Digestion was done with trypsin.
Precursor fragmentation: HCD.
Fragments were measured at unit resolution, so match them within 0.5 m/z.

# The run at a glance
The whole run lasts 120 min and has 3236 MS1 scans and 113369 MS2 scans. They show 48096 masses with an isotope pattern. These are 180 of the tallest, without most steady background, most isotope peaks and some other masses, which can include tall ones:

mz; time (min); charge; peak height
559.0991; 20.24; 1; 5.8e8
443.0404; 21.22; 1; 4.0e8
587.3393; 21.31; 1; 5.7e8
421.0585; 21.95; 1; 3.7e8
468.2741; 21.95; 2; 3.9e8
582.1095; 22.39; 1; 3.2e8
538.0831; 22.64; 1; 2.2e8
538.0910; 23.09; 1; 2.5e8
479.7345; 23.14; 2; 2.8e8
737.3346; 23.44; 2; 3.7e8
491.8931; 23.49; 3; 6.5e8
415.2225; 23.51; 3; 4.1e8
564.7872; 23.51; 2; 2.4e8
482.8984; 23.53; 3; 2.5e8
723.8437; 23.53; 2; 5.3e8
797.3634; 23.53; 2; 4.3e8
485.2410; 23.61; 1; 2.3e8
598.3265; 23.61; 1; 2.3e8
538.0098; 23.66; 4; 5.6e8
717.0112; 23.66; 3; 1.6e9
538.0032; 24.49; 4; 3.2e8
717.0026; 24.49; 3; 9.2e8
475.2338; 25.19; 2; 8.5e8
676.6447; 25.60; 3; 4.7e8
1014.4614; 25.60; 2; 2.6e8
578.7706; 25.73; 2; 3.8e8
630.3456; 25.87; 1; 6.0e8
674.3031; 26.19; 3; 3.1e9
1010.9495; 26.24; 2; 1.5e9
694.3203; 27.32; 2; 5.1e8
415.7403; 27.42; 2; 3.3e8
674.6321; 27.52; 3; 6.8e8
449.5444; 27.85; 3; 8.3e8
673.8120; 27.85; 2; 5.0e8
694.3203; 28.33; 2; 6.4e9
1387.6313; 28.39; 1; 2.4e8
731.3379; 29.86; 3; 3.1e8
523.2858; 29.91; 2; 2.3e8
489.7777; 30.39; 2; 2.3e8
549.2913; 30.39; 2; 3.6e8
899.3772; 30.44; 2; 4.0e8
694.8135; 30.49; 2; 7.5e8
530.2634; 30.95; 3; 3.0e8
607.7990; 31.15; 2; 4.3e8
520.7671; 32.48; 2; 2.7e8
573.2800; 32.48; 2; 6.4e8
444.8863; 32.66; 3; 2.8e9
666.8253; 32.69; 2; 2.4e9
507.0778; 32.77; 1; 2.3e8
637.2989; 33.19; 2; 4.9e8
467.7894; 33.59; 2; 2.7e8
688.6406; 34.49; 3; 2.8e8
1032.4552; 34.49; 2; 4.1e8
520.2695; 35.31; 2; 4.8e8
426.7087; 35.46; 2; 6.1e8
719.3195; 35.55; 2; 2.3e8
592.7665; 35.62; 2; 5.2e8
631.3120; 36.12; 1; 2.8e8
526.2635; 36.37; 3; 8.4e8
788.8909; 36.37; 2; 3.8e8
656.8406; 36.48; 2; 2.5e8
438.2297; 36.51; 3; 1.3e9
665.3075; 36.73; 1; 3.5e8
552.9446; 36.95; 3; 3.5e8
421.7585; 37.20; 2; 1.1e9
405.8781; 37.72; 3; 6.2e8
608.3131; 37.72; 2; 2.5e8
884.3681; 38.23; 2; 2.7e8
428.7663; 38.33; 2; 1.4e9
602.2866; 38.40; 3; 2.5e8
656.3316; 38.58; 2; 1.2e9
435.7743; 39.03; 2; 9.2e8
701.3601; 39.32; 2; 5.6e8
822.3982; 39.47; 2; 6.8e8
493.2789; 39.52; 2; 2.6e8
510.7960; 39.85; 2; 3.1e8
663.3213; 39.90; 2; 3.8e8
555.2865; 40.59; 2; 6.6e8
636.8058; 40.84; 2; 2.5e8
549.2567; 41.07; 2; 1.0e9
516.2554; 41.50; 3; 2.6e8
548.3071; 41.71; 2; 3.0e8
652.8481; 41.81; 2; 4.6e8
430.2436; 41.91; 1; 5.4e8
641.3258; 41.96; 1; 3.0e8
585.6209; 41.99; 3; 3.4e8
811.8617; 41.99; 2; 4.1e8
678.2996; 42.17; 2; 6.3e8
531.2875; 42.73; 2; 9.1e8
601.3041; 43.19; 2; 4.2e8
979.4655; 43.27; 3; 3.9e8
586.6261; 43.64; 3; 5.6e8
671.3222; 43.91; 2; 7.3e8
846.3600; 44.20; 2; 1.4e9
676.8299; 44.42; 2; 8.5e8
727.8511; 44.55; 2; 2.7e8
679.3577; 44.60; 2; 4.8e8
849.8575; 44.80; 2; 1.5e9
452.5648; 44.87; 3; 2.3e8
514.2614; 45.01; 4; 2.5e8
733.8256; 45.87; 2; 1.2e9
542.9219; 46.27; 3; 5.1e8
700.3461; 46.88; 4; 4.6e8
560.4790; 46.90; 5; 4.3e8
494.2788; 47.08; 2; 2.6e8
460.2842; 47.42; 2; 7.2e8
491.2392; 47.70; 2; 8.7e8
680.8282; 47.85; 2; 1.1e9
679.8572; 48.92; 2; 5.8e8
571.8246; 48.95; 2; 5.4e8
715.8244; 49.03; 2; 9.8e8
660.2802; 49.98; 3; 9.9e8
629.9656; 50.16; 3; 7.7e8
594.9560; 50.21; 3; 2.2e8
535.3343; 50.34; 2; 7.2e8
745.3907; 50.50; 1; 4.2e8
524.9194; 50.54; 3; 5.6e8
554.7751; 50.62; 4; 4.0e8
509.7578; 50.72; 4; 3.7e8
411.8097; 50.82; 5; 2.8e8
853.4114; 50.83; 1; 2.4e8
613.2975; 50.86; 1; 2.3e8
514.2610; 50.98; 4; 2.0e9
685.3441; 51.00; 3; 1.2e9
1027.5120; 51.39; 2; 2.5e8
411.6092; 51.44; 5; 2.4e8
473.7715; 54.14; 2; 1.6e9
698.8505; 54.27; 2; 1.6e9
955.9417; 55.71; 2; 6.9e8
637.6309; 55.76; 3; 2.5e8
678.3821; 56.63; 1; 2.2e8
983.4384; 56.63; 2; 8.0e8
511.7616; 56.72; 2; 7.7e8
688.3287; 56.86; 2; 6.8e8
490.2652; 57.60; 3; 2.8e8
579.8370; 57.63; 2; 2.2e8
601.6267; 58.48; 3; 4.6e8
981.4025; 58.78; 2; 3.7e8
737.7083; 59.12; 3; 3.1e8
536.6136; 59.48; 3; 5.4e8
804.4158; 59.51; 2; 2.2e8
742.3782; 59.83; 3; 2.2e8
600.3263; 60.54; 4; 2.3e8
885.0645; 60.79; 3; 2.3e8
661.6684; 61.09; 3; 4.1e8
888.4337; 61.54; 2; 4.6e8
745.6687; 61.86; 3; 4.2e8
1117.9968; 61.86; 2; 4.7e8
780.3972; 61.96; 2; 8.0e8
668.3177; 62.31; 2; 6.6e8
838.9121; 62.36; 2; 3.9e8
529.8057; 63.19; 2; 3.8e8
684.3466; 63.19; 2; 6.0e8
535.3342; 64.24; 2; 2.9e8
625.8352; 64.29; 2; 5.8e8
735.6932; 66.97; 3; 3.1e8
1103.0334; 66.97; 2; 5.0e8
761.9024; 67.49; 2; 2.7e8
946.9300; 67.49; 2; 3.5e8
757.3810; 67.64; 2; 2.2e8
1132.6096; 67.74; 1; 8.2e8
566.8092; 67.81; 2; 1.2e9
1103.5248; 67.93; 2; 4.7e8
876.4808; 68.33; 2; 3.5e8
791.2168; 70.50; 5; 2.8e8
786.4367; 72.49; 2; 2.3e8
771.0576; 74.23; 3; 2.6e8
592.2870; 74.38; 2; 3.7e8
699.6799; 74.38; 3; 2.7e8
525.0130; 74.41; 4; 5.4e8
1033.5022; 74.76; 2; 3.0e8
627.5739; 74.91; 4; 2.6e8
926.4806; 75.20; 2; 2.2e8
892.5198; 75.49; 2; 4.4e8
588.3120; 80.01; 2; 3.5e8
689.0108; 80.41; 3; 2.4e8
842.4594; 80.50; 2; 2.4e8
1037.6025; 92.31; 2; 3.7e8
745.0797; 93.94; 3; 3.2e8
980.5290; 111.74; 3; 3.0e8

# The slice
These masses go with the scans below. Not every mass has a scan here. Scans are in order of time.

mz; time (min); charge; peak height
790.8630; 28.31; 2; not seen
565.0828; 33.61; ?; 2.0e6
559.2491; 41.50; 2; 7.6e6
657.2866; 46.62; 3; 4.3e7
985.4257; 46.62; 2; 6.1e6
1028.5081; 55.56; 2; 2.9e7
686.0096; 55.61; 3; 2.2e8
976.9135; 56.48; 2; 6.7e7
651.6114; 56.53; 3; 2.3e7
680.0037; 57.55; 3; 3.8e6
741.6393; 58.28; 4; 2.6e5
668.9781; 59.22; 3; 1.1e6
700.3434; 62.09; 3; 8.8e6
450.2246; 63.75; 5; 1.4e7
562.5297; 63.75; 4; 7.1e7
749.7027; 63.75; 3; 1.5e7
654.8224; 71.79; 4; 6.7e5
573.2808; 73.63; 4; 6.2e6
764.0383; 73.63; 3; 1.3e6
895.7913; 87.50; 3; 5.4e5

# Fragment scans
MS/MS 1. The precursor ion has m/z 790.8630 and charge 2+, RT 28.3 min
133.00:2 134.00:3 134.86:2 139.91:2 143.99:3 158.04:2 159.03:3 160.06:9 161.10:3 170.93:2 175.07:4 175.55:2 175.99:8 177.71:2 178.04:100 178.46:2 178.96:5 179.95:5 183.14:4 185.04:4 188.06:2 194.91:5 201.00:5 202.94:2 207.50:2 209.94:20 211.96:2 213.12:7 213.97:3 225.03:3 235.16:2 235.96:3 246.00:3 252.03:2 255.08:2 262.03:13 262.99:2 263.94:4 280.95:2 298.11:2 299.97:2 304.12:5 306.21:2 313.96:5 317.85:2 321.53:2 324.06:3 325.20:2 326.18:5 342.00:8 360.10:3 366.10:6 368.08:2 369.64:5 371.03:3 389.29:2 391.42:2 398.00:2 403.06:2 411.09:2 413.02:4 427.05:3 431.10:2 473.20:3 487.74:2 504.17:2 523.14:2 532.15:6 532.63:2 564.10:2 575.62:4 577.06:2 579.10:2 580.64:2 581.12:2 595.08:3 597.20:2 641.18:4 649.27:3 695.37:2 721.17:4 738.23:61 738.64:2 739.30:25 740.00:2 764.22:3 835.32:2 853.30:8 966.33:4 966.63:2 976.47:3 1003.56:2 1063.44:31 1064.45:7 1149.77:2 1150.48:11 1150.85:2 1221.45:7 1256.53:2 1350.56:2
Peaks accounted for: 175.07 -> y1, 304.12 -> y2, 504.17 -> y4, 641.18 -> y5, 738.23 -> y6, 853.30 -> y7, 966.33 -> y8, 1063.44 -> y9, 1150.48 -> y10, 1221.45 -> y11, 1350.56 -> y12, 360.10 -> b3, 158.04 -> y1-NH3, 721.17 -> y6-NH3, 835.32 -> y7-H2O, 213.12 -> b2-H2O, 342.00 -> b3-H2O, 413.02 -> b4-H2O, 1064.45 -> y9 iso1
Putative peptide: ETEASPLDPHAEER (99%)

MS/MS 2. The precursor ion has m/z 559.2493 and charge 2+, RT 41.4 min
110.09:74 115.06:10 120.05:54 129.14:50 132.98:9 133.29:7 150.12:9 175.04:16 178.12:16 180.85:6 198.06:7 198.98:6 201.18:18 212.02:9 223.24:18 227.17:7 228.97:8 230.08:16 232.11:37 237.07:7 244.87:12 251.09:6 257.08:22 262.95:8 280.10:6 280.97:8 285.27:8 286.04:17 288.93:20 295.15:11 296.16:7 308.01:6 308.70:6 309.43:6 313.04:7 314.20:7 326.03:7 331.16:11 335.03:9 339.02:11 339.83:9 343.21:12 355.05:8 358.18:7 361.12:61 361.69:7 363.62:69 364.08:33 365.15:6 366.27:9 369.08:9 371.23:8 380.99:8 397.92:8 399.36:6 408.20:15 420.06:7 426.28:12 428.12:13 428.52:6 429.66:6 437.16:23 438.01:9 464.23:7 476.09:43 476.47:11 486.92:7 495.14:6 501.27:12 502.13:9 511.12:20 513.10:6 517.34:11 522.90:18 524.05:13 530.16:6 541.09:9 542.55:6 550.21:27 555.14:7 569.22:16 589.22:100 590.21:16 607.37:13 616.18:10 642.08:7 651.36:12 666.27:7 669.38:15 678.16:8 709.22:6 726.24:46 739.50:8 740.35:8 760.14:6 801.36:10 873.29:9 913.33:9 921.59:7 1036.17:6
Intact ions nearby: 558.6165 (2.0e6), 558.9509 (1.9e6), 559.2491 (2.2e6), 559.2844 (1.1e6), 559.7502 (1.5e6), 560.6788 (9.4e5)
Peaks accounted for: 175.04 -> y1, 232.11 -> y2, 361.12 -> y3, 476.09 -> y4, 589.22 -> y5, 295.15 -> y5 2+, 726.24 -> y6, 363.62 -> y6 2+, 873.29 -> y7, 437.16 -> y7 2+, 244.87 -> b2, 642.08 -> b5, 709.22 -> y6-NH3, 511.12 -> b4-H2O, 364.08 -> a3, 550.21 -> parent-H2O 2+, 110.09 -> imm H, 120.05 -> imm F, 590.21 -> y5 iso1
Putative peptide: EDFHLDEGR (99%)

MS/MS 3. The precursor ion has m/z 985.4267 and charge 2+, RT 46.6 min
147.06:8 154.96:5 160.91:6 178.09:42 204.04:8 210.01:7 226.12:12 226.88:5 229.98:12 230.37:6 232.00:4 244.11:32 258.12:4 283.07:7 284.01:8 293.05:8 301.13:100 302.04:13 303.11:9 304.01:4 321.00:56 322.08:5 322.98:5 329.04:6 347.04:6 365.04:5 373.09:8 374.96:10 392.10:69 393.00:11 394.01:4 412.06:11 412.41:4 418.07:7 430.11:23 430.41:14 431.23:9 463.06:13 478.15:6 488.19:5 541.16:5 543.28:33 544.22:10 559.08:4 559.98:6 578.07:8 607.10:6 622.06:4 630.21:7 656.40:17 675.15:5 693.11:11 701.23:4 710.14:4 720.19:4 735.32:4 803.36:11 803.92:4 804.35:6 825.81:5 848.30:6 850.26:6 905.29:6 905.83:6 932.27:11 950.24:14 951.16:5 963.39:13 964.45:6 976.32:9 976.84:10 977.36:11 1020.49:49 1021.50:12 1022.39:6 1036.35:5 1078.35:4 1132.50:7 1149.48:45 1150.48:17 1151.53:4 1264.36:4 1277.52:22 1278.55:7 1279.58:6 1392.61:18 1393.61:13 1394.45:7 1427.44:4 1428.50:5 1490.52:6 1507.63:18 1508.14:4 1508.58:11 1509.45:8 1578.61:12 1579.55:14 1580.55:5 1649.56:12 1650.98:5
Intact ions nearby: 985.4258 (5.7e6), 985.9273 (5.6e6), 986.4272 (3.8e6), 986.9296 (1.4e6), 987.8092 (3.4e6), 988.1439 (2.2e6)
Peaks accounted for: 147.06 -> y1, 244.11 -> y2, 301.13 -> y3, 430.11 -> y4, 543.28 -> y5, 656.40 -> y6, 803.36 -> y7, 963.39 -> y8, 1020.49 -> y9, 1149.48 -> y10, 1277.52 -> y11, 1392.61 -> y12, 1507.63 -> y13, 1578.61 -> y14, 905.29 -> y16 2+, 321.00 -> b2, 392.10 -> b3, 463.06 -> b4, 578.07 -> b5, 693.11 -> b6, 950.24 -> b8, 1427.44 -> b12, 226.12 -> y2-H2O, 283.07 -> y3-H2O, 284.01 -> y3-NH3, 412.06 -> y4-H2O, 1132.50 -> y10-NH3, 1490.52 -> y13-NH3, 374.96 -> b3-NH3, 675.15 -> b6-H2O, 932.27 -> b8-H2O, 293.05 -> a2, 976.32 -> parent-H2O 2+, 977.36 -> parent-NH3 2+, 393.00 -> b3 iso1, 544.22 -> y5 iso1, 951.16 -> b8 iso1, 964.45 -> y8 iso1, 1021.50 -> y9 iso1, 1150.48 -> y10 iso1, 1278.55 -> y11 iso1, 1393.61 -> y12 iso1, 1428.50 -> b12 iso1, 1579.55 -> y14 iso1
Putative peptide: C[Carbamidomethyl]C[Carbamidomethyl]AADDKEGC[Carbamidomethyl]FLLEGPK (99%)

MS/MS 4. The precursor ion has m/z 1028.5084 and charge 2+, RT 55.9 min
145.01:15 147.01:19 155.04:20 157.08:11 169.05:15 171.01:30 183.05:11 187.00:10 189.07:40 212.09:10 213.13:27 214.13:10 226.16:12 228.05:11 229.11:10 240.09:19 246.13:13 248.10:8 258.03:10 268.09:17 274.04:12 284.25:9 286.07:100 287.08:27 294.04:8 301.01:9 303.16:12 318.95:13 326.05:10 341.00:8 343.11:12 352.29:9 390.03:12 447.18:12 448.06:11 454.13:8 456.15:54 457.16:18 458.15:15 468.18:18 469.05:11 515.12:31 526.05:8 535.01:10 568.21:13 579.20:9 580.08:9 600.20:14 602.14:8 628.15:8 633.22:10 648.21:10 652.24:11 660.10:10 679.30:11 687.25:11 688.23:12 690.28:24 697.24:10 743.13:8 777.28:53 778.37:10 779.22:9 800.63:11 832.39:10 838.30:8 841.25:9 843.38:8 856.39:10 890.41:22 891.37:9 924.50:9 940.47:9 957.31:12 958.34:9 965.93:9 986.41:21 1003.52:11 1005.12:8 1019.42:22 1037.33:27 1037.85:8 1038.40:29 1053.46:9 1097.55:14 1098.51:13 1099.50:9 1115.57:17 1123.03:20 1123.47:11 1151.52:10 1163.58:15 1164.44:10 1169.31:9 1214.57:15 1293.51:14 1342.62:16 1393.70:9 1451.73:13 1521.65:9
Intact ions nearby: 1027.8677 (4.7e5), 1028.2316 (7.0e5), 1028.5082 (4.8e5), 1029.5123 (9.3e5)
Peaks accounted for: 147.01 -> y1, 246.13 -> y2, 515.12 -> y5, 687.25 -> y7, 986.41 -> y10, 1115.57 -> y11, 1214.57 -> y12, 1342.62 -> y13, 843.38 -> y16 2+, 258.03 -> b2, 456.15 -> y9-H2O 2+, 777.28 -> y15-H2O 2+, 240.09 -> b2-H2O, 468.18 -> b4-H2O, 568.21 -> b5-NH3, 697.24 -> b6-NH3, 1053.46 -> b9-NH3, 343.11 -> a3 or y3-H2O, 1019.42 -> parent-H2O 2+
Putative peptide: QELDVEKVEGELGDGPDVK (99%)

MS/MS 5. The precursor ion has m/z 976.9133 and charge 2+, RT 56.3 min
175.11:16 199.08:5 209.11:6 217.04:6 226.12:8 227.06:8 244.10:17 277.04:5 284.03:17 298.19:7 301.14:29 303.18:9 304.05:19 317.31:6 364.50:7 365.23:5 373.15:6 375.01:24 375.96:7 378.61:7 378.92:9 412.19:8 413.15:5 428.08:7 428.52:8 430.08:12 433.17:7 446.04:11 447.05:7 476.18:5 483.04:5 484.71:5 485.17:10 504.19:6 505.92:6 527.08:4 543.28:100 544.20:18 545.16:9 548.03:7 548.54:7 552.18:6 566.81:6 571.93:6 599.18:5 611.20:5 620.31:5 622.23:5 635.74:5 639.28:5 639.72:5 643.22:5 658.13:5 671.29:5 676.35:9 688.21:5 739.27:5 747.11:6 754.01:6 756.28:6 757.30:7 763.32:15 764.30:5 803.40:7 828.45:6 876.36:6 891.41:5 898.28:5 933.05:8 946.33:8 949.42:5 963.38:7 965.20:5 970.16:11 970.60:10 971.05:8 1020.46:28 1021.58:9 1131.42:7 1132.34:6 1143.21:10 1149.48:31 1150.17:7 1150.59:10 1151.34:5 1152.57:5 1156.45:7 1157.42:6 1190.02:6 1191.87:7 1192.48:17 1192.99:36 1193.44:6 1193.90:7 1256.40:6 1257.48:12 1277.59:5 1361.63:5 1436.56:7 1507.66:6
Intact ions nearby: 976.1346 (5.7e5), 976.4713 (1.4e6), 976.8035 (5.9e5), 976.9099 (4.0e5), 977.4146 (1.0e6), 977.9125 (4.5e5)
Relative to scan 3, this peptide measures about 17.03 Da lighter. Recurring here: scan 3's y4, y5, y7, y8, y9, y10, y11 and y13. Shifted by that mass: scan 3's b2 to 304.05, b3 to 375.01, b4 to 446.04.
Peaks accounted for: 244.10 -> y2, 301.14 -> y3, 430.08 -> y4, 543.28 -> y5, 803.40 -> y7, 963.38 -> y8, 1020.46 -> y9, 1149.48 -> y10, 1277.59 -> y11, 1507.66 -> y13, 304.05 -> b2, 375.01 -> b3, 446.04 -> b4, 226.12 -> y2-H2O, 227.06 -> y2-NH3, 284.03 -> y3-NH3, 412.19 -> y4-H2O, 1131.42 -> y10-H2O, 428.08 -> b4-H2O, 658.13 -> b6-H2O, 375.96 -> b3 iso1, 544.20 -> y5 iso1, 1021.58 -> y9 iso1
Putative peptide: C[Pyro-carbamidomethyl]C[Carbamidomethyl]AADDKEGC[Carbamidomethyl]FLLEGPK (90%)

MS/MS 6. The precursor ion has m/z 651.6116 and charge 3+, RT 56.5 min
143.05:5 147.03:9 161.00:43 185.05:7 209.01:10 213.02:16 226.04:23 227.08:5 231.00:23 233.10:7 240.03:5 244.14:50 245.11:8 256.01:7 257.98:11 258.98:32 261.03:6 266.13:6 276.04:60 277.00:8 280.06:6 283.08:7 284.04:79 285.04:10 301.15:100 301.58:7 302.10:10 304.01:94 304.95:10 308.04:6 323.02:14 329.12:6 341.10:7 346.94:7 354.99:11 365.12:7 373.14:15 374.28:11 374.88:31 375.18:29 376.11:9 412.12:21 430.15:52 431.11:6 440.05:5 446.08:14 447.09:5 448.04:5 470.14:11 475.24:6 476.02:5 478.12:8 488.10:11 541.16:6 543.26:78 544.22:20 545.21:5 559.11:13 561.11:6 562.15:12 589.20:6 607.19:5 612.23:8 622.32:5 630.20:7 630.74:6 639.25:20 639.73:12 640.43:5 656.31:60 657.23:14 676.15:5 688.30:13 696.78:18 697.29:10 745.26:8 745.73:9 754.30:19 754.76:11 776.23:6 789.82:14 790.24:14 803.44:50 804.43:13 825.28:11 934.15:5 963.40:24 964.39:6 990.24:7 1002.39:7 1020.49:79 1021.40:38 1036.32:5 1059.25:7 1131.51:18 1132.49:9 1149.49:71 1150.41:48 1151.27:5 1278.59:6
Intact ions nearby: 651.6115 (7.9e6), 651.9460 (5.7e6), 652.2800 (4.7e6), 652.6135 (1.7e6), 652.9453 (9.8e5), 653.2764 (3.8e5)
Same neutral mass as scan 5, in a different charge state and at about the same time. The peaks in common include that scan's y2, y3, y4, y5, y7, y8, y9 and y10.
Peaks accounted for: 147.03 -> y1, 244.14 -> y2, 301.15 -> y3, 430.15 -> y4, 543.26 -> y5, 656.31 -> y6, 803.44 -> y7, 963.40 -> y8, 1020.49 -> y9, 1149.49 -> y10, 639.73 -> y11 2+, 754.30 -> y13 2+, 790.24 -> y14 2+, 825.28 -> y15 2+, 304.01 -> b2, 375.18 -> b3, 446.08 -> b4, 561.11 -> b5, 676.15 -> b6, 990.24 -> b9, 226.04 -> y2-H2O, 412.12 -> y4-H2O, 1131.51 -> y10-H2O, 276.04 -> a2, 776.23 -> a7, 696.78 -> y12 2+ or b12-H2O 2+, 376.11 -> b3 iso1, 431.11 -> y4 iso1, 447.09 -> b4 iso1, 544.22 -> y5 iso1, 657.23 -> y6 iso1, 804.43 -> y7 iso1, 964.39 -> y8 iso1, 1021.40 -> y9 iso1, 1132.49 -> y10-H2O iso1, 1150.41 -> y10 iso1
Putative peptide: C[Pyro-carbamidomethyl]C[Carbamidomethyl]AADDKEGC[Carbamidomethyl]FLLEGPK (90%)

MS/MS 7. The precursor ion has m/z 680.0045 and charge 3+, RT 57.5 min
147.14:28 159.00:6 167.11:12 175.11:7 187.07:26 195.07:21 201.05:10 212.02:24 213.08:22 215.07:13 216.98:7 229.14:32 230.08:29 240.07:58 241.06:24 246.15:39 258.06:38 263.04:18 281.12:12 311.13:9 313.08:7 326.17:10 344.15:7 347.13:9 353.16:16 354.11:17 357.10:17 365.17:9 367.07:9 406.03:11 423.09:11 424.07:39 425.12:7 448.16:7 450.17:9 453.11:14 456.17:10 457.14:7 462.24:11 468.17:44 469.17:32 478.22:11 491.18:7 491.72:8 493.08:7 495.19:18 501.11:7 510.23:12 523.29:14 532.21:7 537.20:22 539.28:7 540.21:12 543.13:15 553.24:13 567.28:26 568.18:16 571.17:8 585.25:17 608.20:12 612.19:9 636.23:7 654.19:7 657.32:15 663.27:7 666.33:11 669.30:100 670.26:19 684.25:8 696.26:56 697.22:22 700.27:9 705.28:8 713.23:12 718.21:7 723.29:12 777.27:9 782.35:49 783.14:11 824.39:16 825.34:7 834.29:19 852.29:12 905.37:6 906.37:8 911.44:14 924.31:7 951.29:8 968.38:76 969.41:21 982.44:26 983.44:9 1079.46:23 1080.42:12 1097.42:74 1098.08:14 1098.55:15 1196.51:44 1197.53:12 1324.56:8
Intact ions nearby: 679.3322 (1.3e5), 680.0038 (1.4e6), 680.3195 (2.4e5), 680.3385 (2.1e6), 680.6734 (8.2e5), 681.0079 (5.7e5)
Relative to scan 4, this peptide measures about 18.01 Da lighter. The peaks in common include that scan's b2, y1 and y2. Shifted by that mass: that scan's y7 to 669.30, y10 to 968.38, y11 to 1097.42, y12 to 1196.51, y13 to 1324.56.
Peaks accounted for: 147.14 -> y1, 246.15 -> y2, 612.19 -> y6, 669.30 -> y7, 782.35 -> y8, 911.44 -> y9, 456.17 -> y9 2+, 968.38 -> y10, 1097.42 -> y11, 1196.51 -> y12, 1324.56 -> y13, 663.27 -> y13 2+, 834.29 -> y16 2+, 258.06 -> b2, 585.25 -> b5, 229.14 -> y2-NH3, 326.17 -> y3-NH3, 1079.46 -> y11-H2O, 240.07 -> b2-H2O, 353.16 -> b3-H2O, 354.11 -> b3-NH3, 468.17 -> b4-H2O, 696.26 -> b6-H2O, 824.39 -> b7-H2O, 670.26 -> y7 iso1, 969.41 -> y10 iso1, 1080.42 -> y11-H2O iso1, 1197.53 -> y12 iso1
Putative peptide: QELDVEKVEGELGDGPD[Dehydrated]VK (55%); or QELDVEKVEGELGD[Dehydrated]GPDVK (30%)
These differ only in where the modification sits.

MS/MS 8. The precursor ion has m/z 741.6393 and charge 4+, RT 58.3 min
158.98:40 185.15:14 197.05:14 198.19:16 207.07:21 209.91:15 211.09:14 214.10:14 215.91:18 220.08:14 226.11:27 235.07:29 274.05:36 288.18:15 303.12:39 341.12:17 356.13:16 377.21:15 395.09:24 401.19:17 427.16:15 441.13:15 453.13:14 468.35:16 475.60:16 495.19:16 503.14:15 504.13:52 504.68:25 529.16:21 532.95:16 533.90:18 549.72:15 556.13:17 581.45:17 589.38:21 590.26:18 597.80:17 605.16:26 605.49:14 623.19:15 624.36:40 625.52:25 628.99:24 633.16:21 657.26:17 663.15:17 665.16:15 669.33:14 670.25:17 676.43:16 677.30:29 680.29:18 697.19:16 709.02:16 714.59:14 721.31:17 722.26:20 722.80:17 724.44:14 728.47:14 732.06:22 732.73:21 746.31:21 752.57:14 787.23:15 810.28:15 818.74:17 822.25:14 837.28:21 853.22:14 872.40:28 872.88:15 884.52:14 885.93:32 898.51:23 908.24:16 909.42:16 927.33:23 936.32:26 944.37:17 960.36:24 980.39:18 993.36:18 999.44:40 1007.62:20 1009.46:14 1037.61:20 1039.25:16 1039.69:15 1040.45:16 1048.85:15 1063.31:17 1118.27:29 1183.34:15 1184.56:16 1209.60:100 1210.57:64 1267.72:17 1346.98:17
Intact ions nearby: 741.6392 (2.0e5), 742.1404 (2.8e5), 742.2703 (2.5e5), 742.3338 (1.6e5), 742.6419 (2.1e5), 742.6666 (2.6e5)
Peaks accounted for: 401.19 -> y3, 529.16 -> y4, 884.52 -> y7, 999.44 -> y8, 1209.60 -> y10, 872.40 -> y16 2+, 453.13 -> b5, 822.25 -> b9, 936.32 -> b10, 504.13 -> b11 2+, 1040.45 -> b23 2+, 1210.57 -> y10 iso1
Putative peptide: GPGLQQPGSNAAAAAGTAPHPLDLLEKPER (99%)

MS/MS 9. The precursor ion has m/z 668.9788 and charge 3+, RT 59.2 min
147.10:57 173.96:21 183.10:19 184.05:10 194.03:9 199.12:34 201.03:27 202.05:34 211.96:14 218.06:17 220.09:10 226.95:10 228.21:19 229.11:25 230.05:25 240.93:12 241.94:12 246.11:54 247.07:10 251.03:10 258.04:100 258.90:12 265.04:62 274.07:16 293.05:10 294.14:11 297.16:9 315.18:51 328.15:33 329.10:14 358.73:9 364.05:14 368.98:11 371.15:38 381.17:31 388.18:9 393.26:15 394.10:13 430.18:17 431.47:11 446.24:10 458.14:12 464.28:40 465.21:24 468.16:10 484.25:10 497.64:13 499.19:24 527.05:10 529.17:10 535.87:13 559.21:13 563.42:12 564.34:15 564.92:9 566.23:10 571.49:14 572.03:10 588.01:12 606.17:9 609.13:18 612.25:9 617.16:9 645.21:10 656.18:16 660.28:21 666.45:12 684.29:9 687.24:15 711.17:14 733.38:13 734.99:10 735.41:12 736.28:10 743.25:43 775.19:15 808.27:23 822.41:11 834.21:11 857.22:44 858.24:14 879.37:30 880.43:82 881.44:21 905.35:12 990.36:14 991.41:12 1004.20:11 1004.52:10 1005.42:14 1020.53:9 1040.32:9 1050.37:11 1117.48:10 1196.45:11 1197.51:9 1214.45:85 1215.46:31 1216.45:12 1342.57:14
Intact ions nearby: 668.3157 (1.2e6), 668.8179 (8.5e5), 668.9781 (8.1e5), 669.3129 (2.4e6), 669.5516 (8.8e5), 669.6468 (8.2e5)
Peaks accounted for: 147.10 -> y1, 294.14 -> y2, 381.17 -> y3, 656.18 -> y5, 743.25 -> y6, 857.22 -> y7, 1117.48 -> y9, 559.21 -> y9 2+, 1214.45 -> y10, 1342.57 -> y11, 808.27 -> y13 2+, 293.05 -> b2, 645.21 -> b5-H2O, 666.45 -> b11-H2O 2+, 265.04 -> a2, 858.24 -> y7 iso1, 1215.46 -> y10 iso1
Putative peptide: YEPC[Carbamidomethyl]IKPLFNSC[Carbamidomethyl]DSFK (99%)

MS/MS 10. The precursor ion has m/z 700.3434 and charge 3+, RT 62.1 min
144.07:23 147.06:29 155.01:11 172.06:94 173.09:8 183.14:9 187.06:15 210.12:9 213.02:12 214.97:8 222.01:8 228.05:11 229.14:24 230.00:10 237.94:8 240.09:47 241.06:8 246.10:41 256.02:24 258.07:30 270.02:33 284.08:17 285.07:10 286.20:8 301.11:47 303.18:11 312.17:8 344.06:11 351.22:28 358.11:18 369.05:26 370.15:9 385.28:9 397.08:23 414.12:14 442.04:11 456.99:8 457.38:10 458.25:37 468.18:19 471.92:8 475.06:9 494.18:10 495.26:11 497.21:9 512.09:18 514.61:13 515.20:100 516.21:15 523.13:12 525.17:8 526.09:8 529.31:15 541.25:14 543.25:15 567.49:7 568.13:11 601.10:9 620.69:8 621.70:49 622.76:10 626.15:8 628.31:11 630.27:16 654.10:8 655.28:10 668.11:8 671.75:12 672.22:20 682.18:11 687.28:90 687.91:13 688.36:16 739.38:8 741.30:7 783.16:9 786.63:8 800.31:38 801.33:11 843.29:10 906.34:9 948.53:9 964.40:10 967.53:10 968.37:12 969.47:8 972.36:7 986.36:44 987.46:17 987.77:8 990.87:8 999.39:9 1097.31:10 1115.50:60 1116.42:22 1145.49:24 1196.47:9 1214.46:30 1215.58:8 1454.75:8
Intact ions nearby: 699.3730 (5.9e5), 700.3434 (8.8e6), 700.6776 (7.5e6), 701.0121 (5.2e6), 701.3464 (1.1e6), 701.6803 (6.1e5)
Compared with scan 4, this peptide measures about 43.01 Da heavier. The peaks in common include scan 4's y1, y2, y5, y7, y10, y11, y12 and y16 2+. Moved by the same mass: scan 4's b2 to 301.11.
Peaks accounted for: 147.06 -> y1, 246.10 -> y2, 458.25 -> y4, 515.20 -> y5, 258.07 -> y5 2+, 630.27 -> y6, 687.28 -> y7, 800.31 -> y8, 986.36 -> y10, 494.18 -> y10 2+, 1115.50 -> y11, 1214.46 -> y12, 671.75 -> y13 2+, 843.29 -> y16 2+, 964.40 -> y18 2+, 172.06 -> b1, 301.11 -> b2, 414.12 -> b3, 529.31 -> b4, 628.31 -> b5, 229.14 -> y2-NH3, 497.21 -> y5-H2O, 1454.75 -> y14-NH3, 284.08 -> b2-NH3, 397.08 -> b3-NH3, 739.38 -> b6-H2O, 144.07 -> a1, 516.21 -> y5 iso1, 801.33 -> y8 iso1, 987.46 -> y10 iso1, 1116.42 -> y11 iso1, 1215.58 -> y12 iso1
Putative peptide: [Carbamyl]-QELDVEKVEGELGDGPDVK (90%)

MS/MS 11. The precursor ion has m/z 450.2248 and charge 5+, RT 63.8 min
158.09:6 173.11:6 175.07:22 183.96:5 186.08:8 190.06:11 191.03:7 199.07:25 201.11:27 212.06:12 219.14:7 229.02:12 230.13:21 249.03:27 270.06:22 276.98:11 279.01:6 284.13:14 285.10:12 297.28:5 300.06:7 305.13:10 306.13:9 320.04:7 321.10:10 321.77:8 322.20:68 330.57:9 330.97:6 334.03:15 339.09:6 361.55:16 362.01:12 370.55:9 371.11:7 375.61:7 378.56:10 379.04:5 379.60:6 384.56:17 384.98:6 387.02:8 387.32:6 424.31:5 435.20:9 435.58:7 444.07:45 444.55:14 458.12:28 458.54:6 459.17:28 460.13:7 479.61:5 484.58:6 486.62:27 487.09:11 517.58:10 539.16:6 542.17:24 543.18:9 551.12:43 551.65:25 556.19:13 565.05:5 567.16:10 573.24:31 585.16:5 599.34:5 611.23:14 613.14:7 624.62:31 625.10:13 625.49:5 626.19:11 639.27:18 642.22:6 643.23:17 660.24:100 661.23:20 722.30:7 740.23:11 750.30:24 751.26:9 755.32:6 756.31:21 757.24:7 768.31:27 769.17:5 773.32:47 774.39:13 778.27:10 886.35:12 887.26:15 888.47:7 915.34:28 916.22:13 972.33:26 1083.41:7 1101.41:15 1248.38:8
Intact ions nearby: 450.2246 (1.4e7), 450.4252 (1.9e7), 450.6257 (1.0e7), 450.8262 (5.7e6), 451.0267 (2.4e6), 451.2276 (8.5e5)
Peaks accounted for: 175.07 -> y1, 322.20 -> y2, 459.17 -> y3, 230.13 -> y3 2+, 573.24 -> y4, 660.24 -> y5, 330.57 -> y5 2+, 773.32 -> y6, 387.32 -> y6 2+, 886.35 -> y7, 444.07 -> y7 2+, 276.98 -> b2, 778.27 -> b6, 915.34 -> b7, 458.12 -> b7 2+, 567.16 -> b9 2+, 158.09 -> y1-NH3, 305.13 -> y2-NH3, 556.19 -> y4-NH3, 642.22 -> y5-H2O, 643.23 -> y5-NH3, 755.32 -> y6-H2O, 756.31 -> y6-NH3, 249.03 -> a2, 750.30 -> a6, 460.13 -> y3 iso1, 661.23 -> y5 iso1, 757.24 -> y6-NH3 iso1, 774.39 -> y6 iso1, 916.22 -> b7 iso1
Putative peptide: FETDREHFADLLLSNHFR (99%)

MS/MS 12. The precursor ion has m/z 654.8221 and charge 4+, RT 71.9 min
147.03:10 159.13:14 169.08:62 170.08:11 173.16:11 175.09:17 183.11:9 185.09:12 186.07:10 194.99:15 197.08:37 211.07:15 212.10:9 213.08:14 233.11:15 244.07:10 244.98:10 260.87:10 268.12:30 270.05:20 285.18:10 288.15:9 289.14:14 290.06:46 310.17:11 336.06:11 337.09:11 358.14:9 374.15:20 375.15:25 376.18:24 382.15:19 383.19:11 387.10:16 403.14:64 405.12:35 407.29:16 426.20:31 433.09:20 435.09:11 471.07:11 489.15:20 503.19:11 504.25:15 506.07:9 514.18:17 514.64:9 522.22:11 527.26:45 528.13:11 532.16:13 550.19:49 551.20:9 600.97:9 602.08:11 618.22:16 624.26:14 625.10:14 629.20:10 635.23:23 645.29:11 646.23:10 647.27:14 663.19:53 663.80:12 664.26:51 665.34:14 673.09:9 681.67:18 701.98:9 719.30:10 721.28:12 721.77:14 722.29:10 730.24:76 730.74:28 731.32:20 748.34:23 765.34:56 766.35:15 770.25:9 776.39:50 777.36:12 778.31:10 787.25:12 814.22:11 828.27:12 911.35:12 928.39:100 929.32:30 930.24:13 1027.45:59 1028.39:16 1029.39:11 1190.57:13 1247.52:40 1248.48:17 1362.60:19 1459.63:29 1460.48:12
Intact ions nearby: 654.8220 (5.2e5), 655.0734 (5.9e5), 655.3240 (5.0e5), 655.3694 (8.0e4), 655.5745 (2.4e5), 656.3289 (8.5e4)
Peaks accounted for: 175.09 -> y1, 289.14 -> y2, 426.20 -> y3, 527.26 -> y4, 664.26 -> y5, 765.34 -> y6, 928.39 -> y7, 1027.45 -> y8, 514.18 -> y8 2+, 1190.57 -> y9, 1247.52 -> y10, 624.26 -> y10 2+, 1362.60 -> y11, 1459.63 -> y12, 730.24 -> y12 2+, 787.25 -> y13 2+, 290.06 -> b2, 403.14 -> b3, 550.19 -> b4, 663.19 -> b5, 776.39 -> b6, 647.27 -> y5-NH3, 911.35 -> y7-NH3, 532.16 -> b4-H2O, 645.29 -> b5-H2O, 147.03 -> a1, 375.15 -> a3, 635.23 -> a5, 522.22 -> a4 or b9 2+, 748.34 -> y6-NH3 or a6, 528.13 -> y4 iso1, 551.20 -> b4 iso1, 665.34 -> y5 iso1, 766.35 -> y6 iso1, 777.36 -> b6 iso1, 929.32 -> y7 iso1, 1028.39 -> y8 iso1, 1248.48 -> y10 iso1, 1460.48 -> y12 iso1
Putative peptide: [Carbamyl]-MDIFLLPVANPDGYVYTHTHNR (85%)

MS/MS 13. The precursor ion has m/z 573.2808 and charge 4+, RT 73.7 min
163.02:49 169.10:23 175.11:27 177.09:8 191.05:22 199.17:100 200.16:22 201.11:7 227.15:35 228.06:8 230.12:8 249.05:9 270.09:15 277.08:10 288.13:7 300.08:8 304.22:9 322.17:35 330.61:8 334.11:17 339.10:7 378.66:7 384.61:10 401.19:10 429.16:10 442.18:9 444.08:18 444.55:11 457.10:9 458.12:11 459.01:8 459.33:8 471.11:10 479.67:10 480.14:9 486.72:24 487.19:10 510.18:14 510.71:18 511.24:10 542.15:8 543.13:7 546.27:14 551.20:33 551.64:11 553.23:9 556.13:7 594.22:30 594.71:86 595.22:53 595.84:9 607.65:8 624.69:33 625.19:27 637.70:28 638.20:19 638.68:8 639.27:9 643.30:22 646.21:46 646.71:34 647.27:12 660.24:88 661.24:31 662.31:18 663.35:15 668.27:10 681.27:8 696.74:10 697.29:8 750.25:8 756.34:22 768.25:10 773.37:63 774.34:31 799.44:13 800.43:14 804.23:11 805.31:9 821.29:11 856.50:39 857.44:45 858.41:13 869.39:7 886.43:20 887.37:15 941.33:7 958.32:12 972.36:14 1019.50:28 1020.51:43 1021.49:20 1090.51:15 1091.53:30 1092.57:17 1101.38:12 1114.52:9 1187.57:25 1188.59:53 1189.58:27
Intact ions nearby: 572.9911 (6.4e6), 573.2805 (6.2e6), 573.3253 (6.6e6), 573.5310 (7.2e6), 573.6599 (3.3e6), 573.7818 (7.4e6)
Against scan 11, the neutral mass is about 43.01 Da heavier. The peaks in common include that scan's y1, y2, y5, y5 2+, y6 and y7. Shifted by that mass, divided by the ion's charge: scan 11's b6 to 821.29, b7 to 958.32, b7 2+ to 479.67.
Peaks accounted for: 175.11 -> y1, 322.17 -> y2, 660.24 -> y5, 330.61 -> y5 2+, 773.37 -> y6, 886.43 -> y7, 1114.52 -> y9, 191.05 -> b1, 821.29 -> b6, 958.32 -> b7, 479.67 -> b7 2+, 553.23 -> b8 2+, 646.21 -> b10 2+, 304.22 -> y2-H2O, 442.18 -> y3-NH3, 556.13 -> y4-NH3, 643.30 -> y5-NH3, 756.34 -> y6-NH3, 941.33 -> b7-NH3, 750.25 -> b12-H2O 2+, 163.02 -> a1, 661.24 -> y5 iso1, 774.34 -> y6 iso1
Putative peptide: [Carbamyl]-FETDREHFADLLLSNHFR (55%)

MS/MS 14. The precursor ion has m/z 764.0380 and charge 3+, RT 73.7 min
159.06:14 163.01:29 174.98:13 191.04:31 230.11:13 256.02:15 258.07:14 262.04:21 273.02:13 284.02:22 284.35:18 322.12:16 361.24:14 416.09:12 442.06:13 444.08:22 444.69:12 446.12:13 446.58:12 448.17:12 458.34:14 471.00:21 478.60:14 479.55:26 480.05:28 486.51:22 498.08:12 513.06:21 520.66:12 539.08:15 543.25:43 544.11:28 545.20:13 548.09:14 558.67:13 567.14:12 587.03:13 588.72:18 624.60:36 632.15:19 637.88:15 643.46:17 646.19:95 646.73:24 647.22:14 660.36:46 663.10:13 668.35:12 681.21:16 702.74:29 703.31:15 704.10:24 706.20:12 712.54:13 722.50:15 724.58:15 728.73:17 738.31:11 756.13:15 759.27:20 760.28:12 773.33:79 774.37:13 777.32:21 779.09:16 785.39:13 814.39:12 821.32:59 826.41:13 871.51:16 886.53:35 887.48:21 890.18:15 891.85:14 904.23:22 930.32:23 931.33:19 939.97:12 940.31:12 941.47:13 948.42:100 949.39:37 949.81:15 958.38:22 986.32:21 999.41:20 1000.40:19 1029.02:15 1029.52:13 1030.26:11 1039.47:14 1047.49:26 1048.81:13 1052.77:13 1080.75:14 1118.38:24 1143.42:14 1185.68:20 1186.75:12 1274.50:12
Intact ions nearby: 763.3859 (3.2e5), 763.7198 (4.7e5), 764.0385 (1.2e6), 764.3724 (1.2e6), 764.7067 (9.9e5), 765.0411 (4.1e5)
Relative to scan 11, the neutral mass is about 43.00 Da heavier. The peaks in common include scan 11's y2, y5, y6 and y7. Shifted by that mass, divided by the ion's charge: that scan's b6 to 821.32, b7 to 958.38, b9 2+ to 588.72.
Peaks accounted for: 322.12 -> y2, 660.36 -> y5, 773.33 -> y6, 886.53 -> y7, 1185.68 -> y10, 191.04 -> b1, 821.32 -> b6, 958.38 -> b7, 588.72 -> b9 2+, 646.19 -> b10 2+, 702.74 -> b11 2+, 759.27 -> b12 2+, 774.37 -> y6 iso1, 887.48 -> y7 iso1, 1186.75 -> y10 iso1
Putative peptide: [Carbamyl]-FETDREHFADLLLSNHFR (85%)

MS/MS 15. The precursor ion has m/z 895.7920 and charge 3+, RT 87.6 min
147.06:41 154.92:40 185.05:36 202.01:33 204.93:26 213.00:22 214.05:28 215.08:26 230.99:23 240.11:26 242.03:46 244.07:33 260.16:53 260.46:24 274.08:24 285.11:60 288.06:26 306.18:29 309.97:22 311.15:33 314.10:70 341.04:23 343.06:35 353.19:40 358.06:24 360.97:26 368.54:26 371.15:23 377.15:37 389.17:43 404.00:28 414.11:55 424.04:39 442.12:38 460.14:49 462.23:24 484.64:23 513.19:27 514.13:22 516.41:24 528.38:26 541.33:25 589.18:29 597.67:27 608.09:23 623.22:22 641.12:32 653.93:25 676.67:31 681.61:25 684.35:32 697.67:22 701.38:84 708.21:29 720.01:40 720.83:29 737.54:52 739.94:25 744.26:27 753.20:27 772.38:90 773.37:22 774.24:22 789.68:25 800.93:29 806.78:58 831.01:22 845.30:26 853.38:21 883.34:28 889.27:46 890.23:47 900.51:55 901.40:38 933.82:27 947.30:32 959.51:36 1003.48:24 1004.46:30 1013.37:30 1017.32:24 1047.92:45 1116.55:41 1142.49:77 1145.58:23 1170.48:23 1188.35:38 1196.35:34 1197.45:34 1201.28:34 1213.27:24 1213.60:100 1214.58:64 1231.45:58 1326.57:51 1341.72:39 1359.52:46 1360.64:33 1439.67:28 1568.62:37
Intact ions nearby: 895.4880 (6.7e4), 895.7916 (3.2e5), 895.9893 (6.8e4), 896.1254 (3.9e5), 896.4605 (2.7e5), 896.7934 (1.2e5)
Peaks accounted for: 147.06 -> y1, 260.16 -> y2, 389.17 -> y3, 460.14 -> y4, 701.38 -> y6, 772.38 -> y7, 900.51 -> y8, 1142.49 -> y10, 1213.60 -> y11, 1326.57 -> y12, 1201.28 -> y22 2+, 285.11 -> b2, 414.11 -> b3, 889.27 -> b8, 1116.55 -> b10, 1231.45 -> b11, 1359.52 -> b12, 371.15 -> y3-H2O, 883.34 -> y8-NH3, 773.37 -> y7 iso1, 901.40 -> y8 iso1, 1214.58 -> y11 iso1, 1360.64 -> b12 iso1
Putative peptide: [Carbamyl]-KLEGDSTDLNDQIAELQAQIAELK (75%)

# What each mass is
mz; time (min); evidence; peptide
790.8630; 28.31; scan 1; ETEASPLDPHAEER
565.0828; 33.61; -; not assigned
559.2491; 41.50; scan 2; EDFHLDEGR
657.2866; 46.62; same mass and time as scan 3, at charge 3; C[Carbamidomethyl]C[Carbamidomethyl]AADDKEGC[Carbamidomethyl]FLLEGPK
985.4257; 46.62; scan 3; C[Carbamidomethyl]C[Carbamidomethyl]AADDKEGC[Carbamidomethyl]FLLEGPK
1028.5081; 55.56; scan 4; QELDVEKVEGELGDGPDVK
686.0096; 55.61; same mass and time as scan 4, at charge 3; QELDVEKVEGELGDGPDVK
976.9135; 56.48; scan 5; C[Pyro-carbamidomethyl]C[Carbamidomethyl]AADDKEGC[Carbamidomethyl]FLLEGPK
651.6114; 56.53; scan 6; C[Pyro-carbamidomethyl]C[Carbamidomethyl]AADDKEGC[Carbamidomethyl]FLLEGPK
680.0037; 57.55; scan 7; QELDVEKVEGELGDGPD[Dehydrated]VK (site uncertain)
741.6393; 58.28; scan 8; GPGLQQPGSNAAAAAGTAPHPLDLLEKPER
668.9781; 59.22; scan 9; YEPC[Carbamidomethyl]IKPLFNSC[Carbamidomethyl]DSFK
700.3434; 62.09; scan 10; [Carbamyl]-QELDVEKVEGELGDGPDVK
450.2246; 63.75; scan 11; FETDREHFADLLLSNHFR
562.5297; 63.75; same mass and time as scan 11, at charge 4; FETDREHFADLLLSNHFR
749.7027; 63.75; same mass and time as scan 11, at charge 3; FETDREHFADLLLSNHFR
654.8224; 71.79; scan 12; [Carbamyl]-MDIFLLPVANPDGYVYTHTHNR
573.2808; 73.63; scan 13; [Carbamyl]-FETDREHFADLLLSNHFR (uncertain)
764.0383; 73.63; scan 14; [Carbamyl]-FETDREHFADLLLSNHFR
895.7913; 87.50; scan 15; [Carbamyl]-KLEGDSTDLNDQIAELQAQIAELK (uncertain)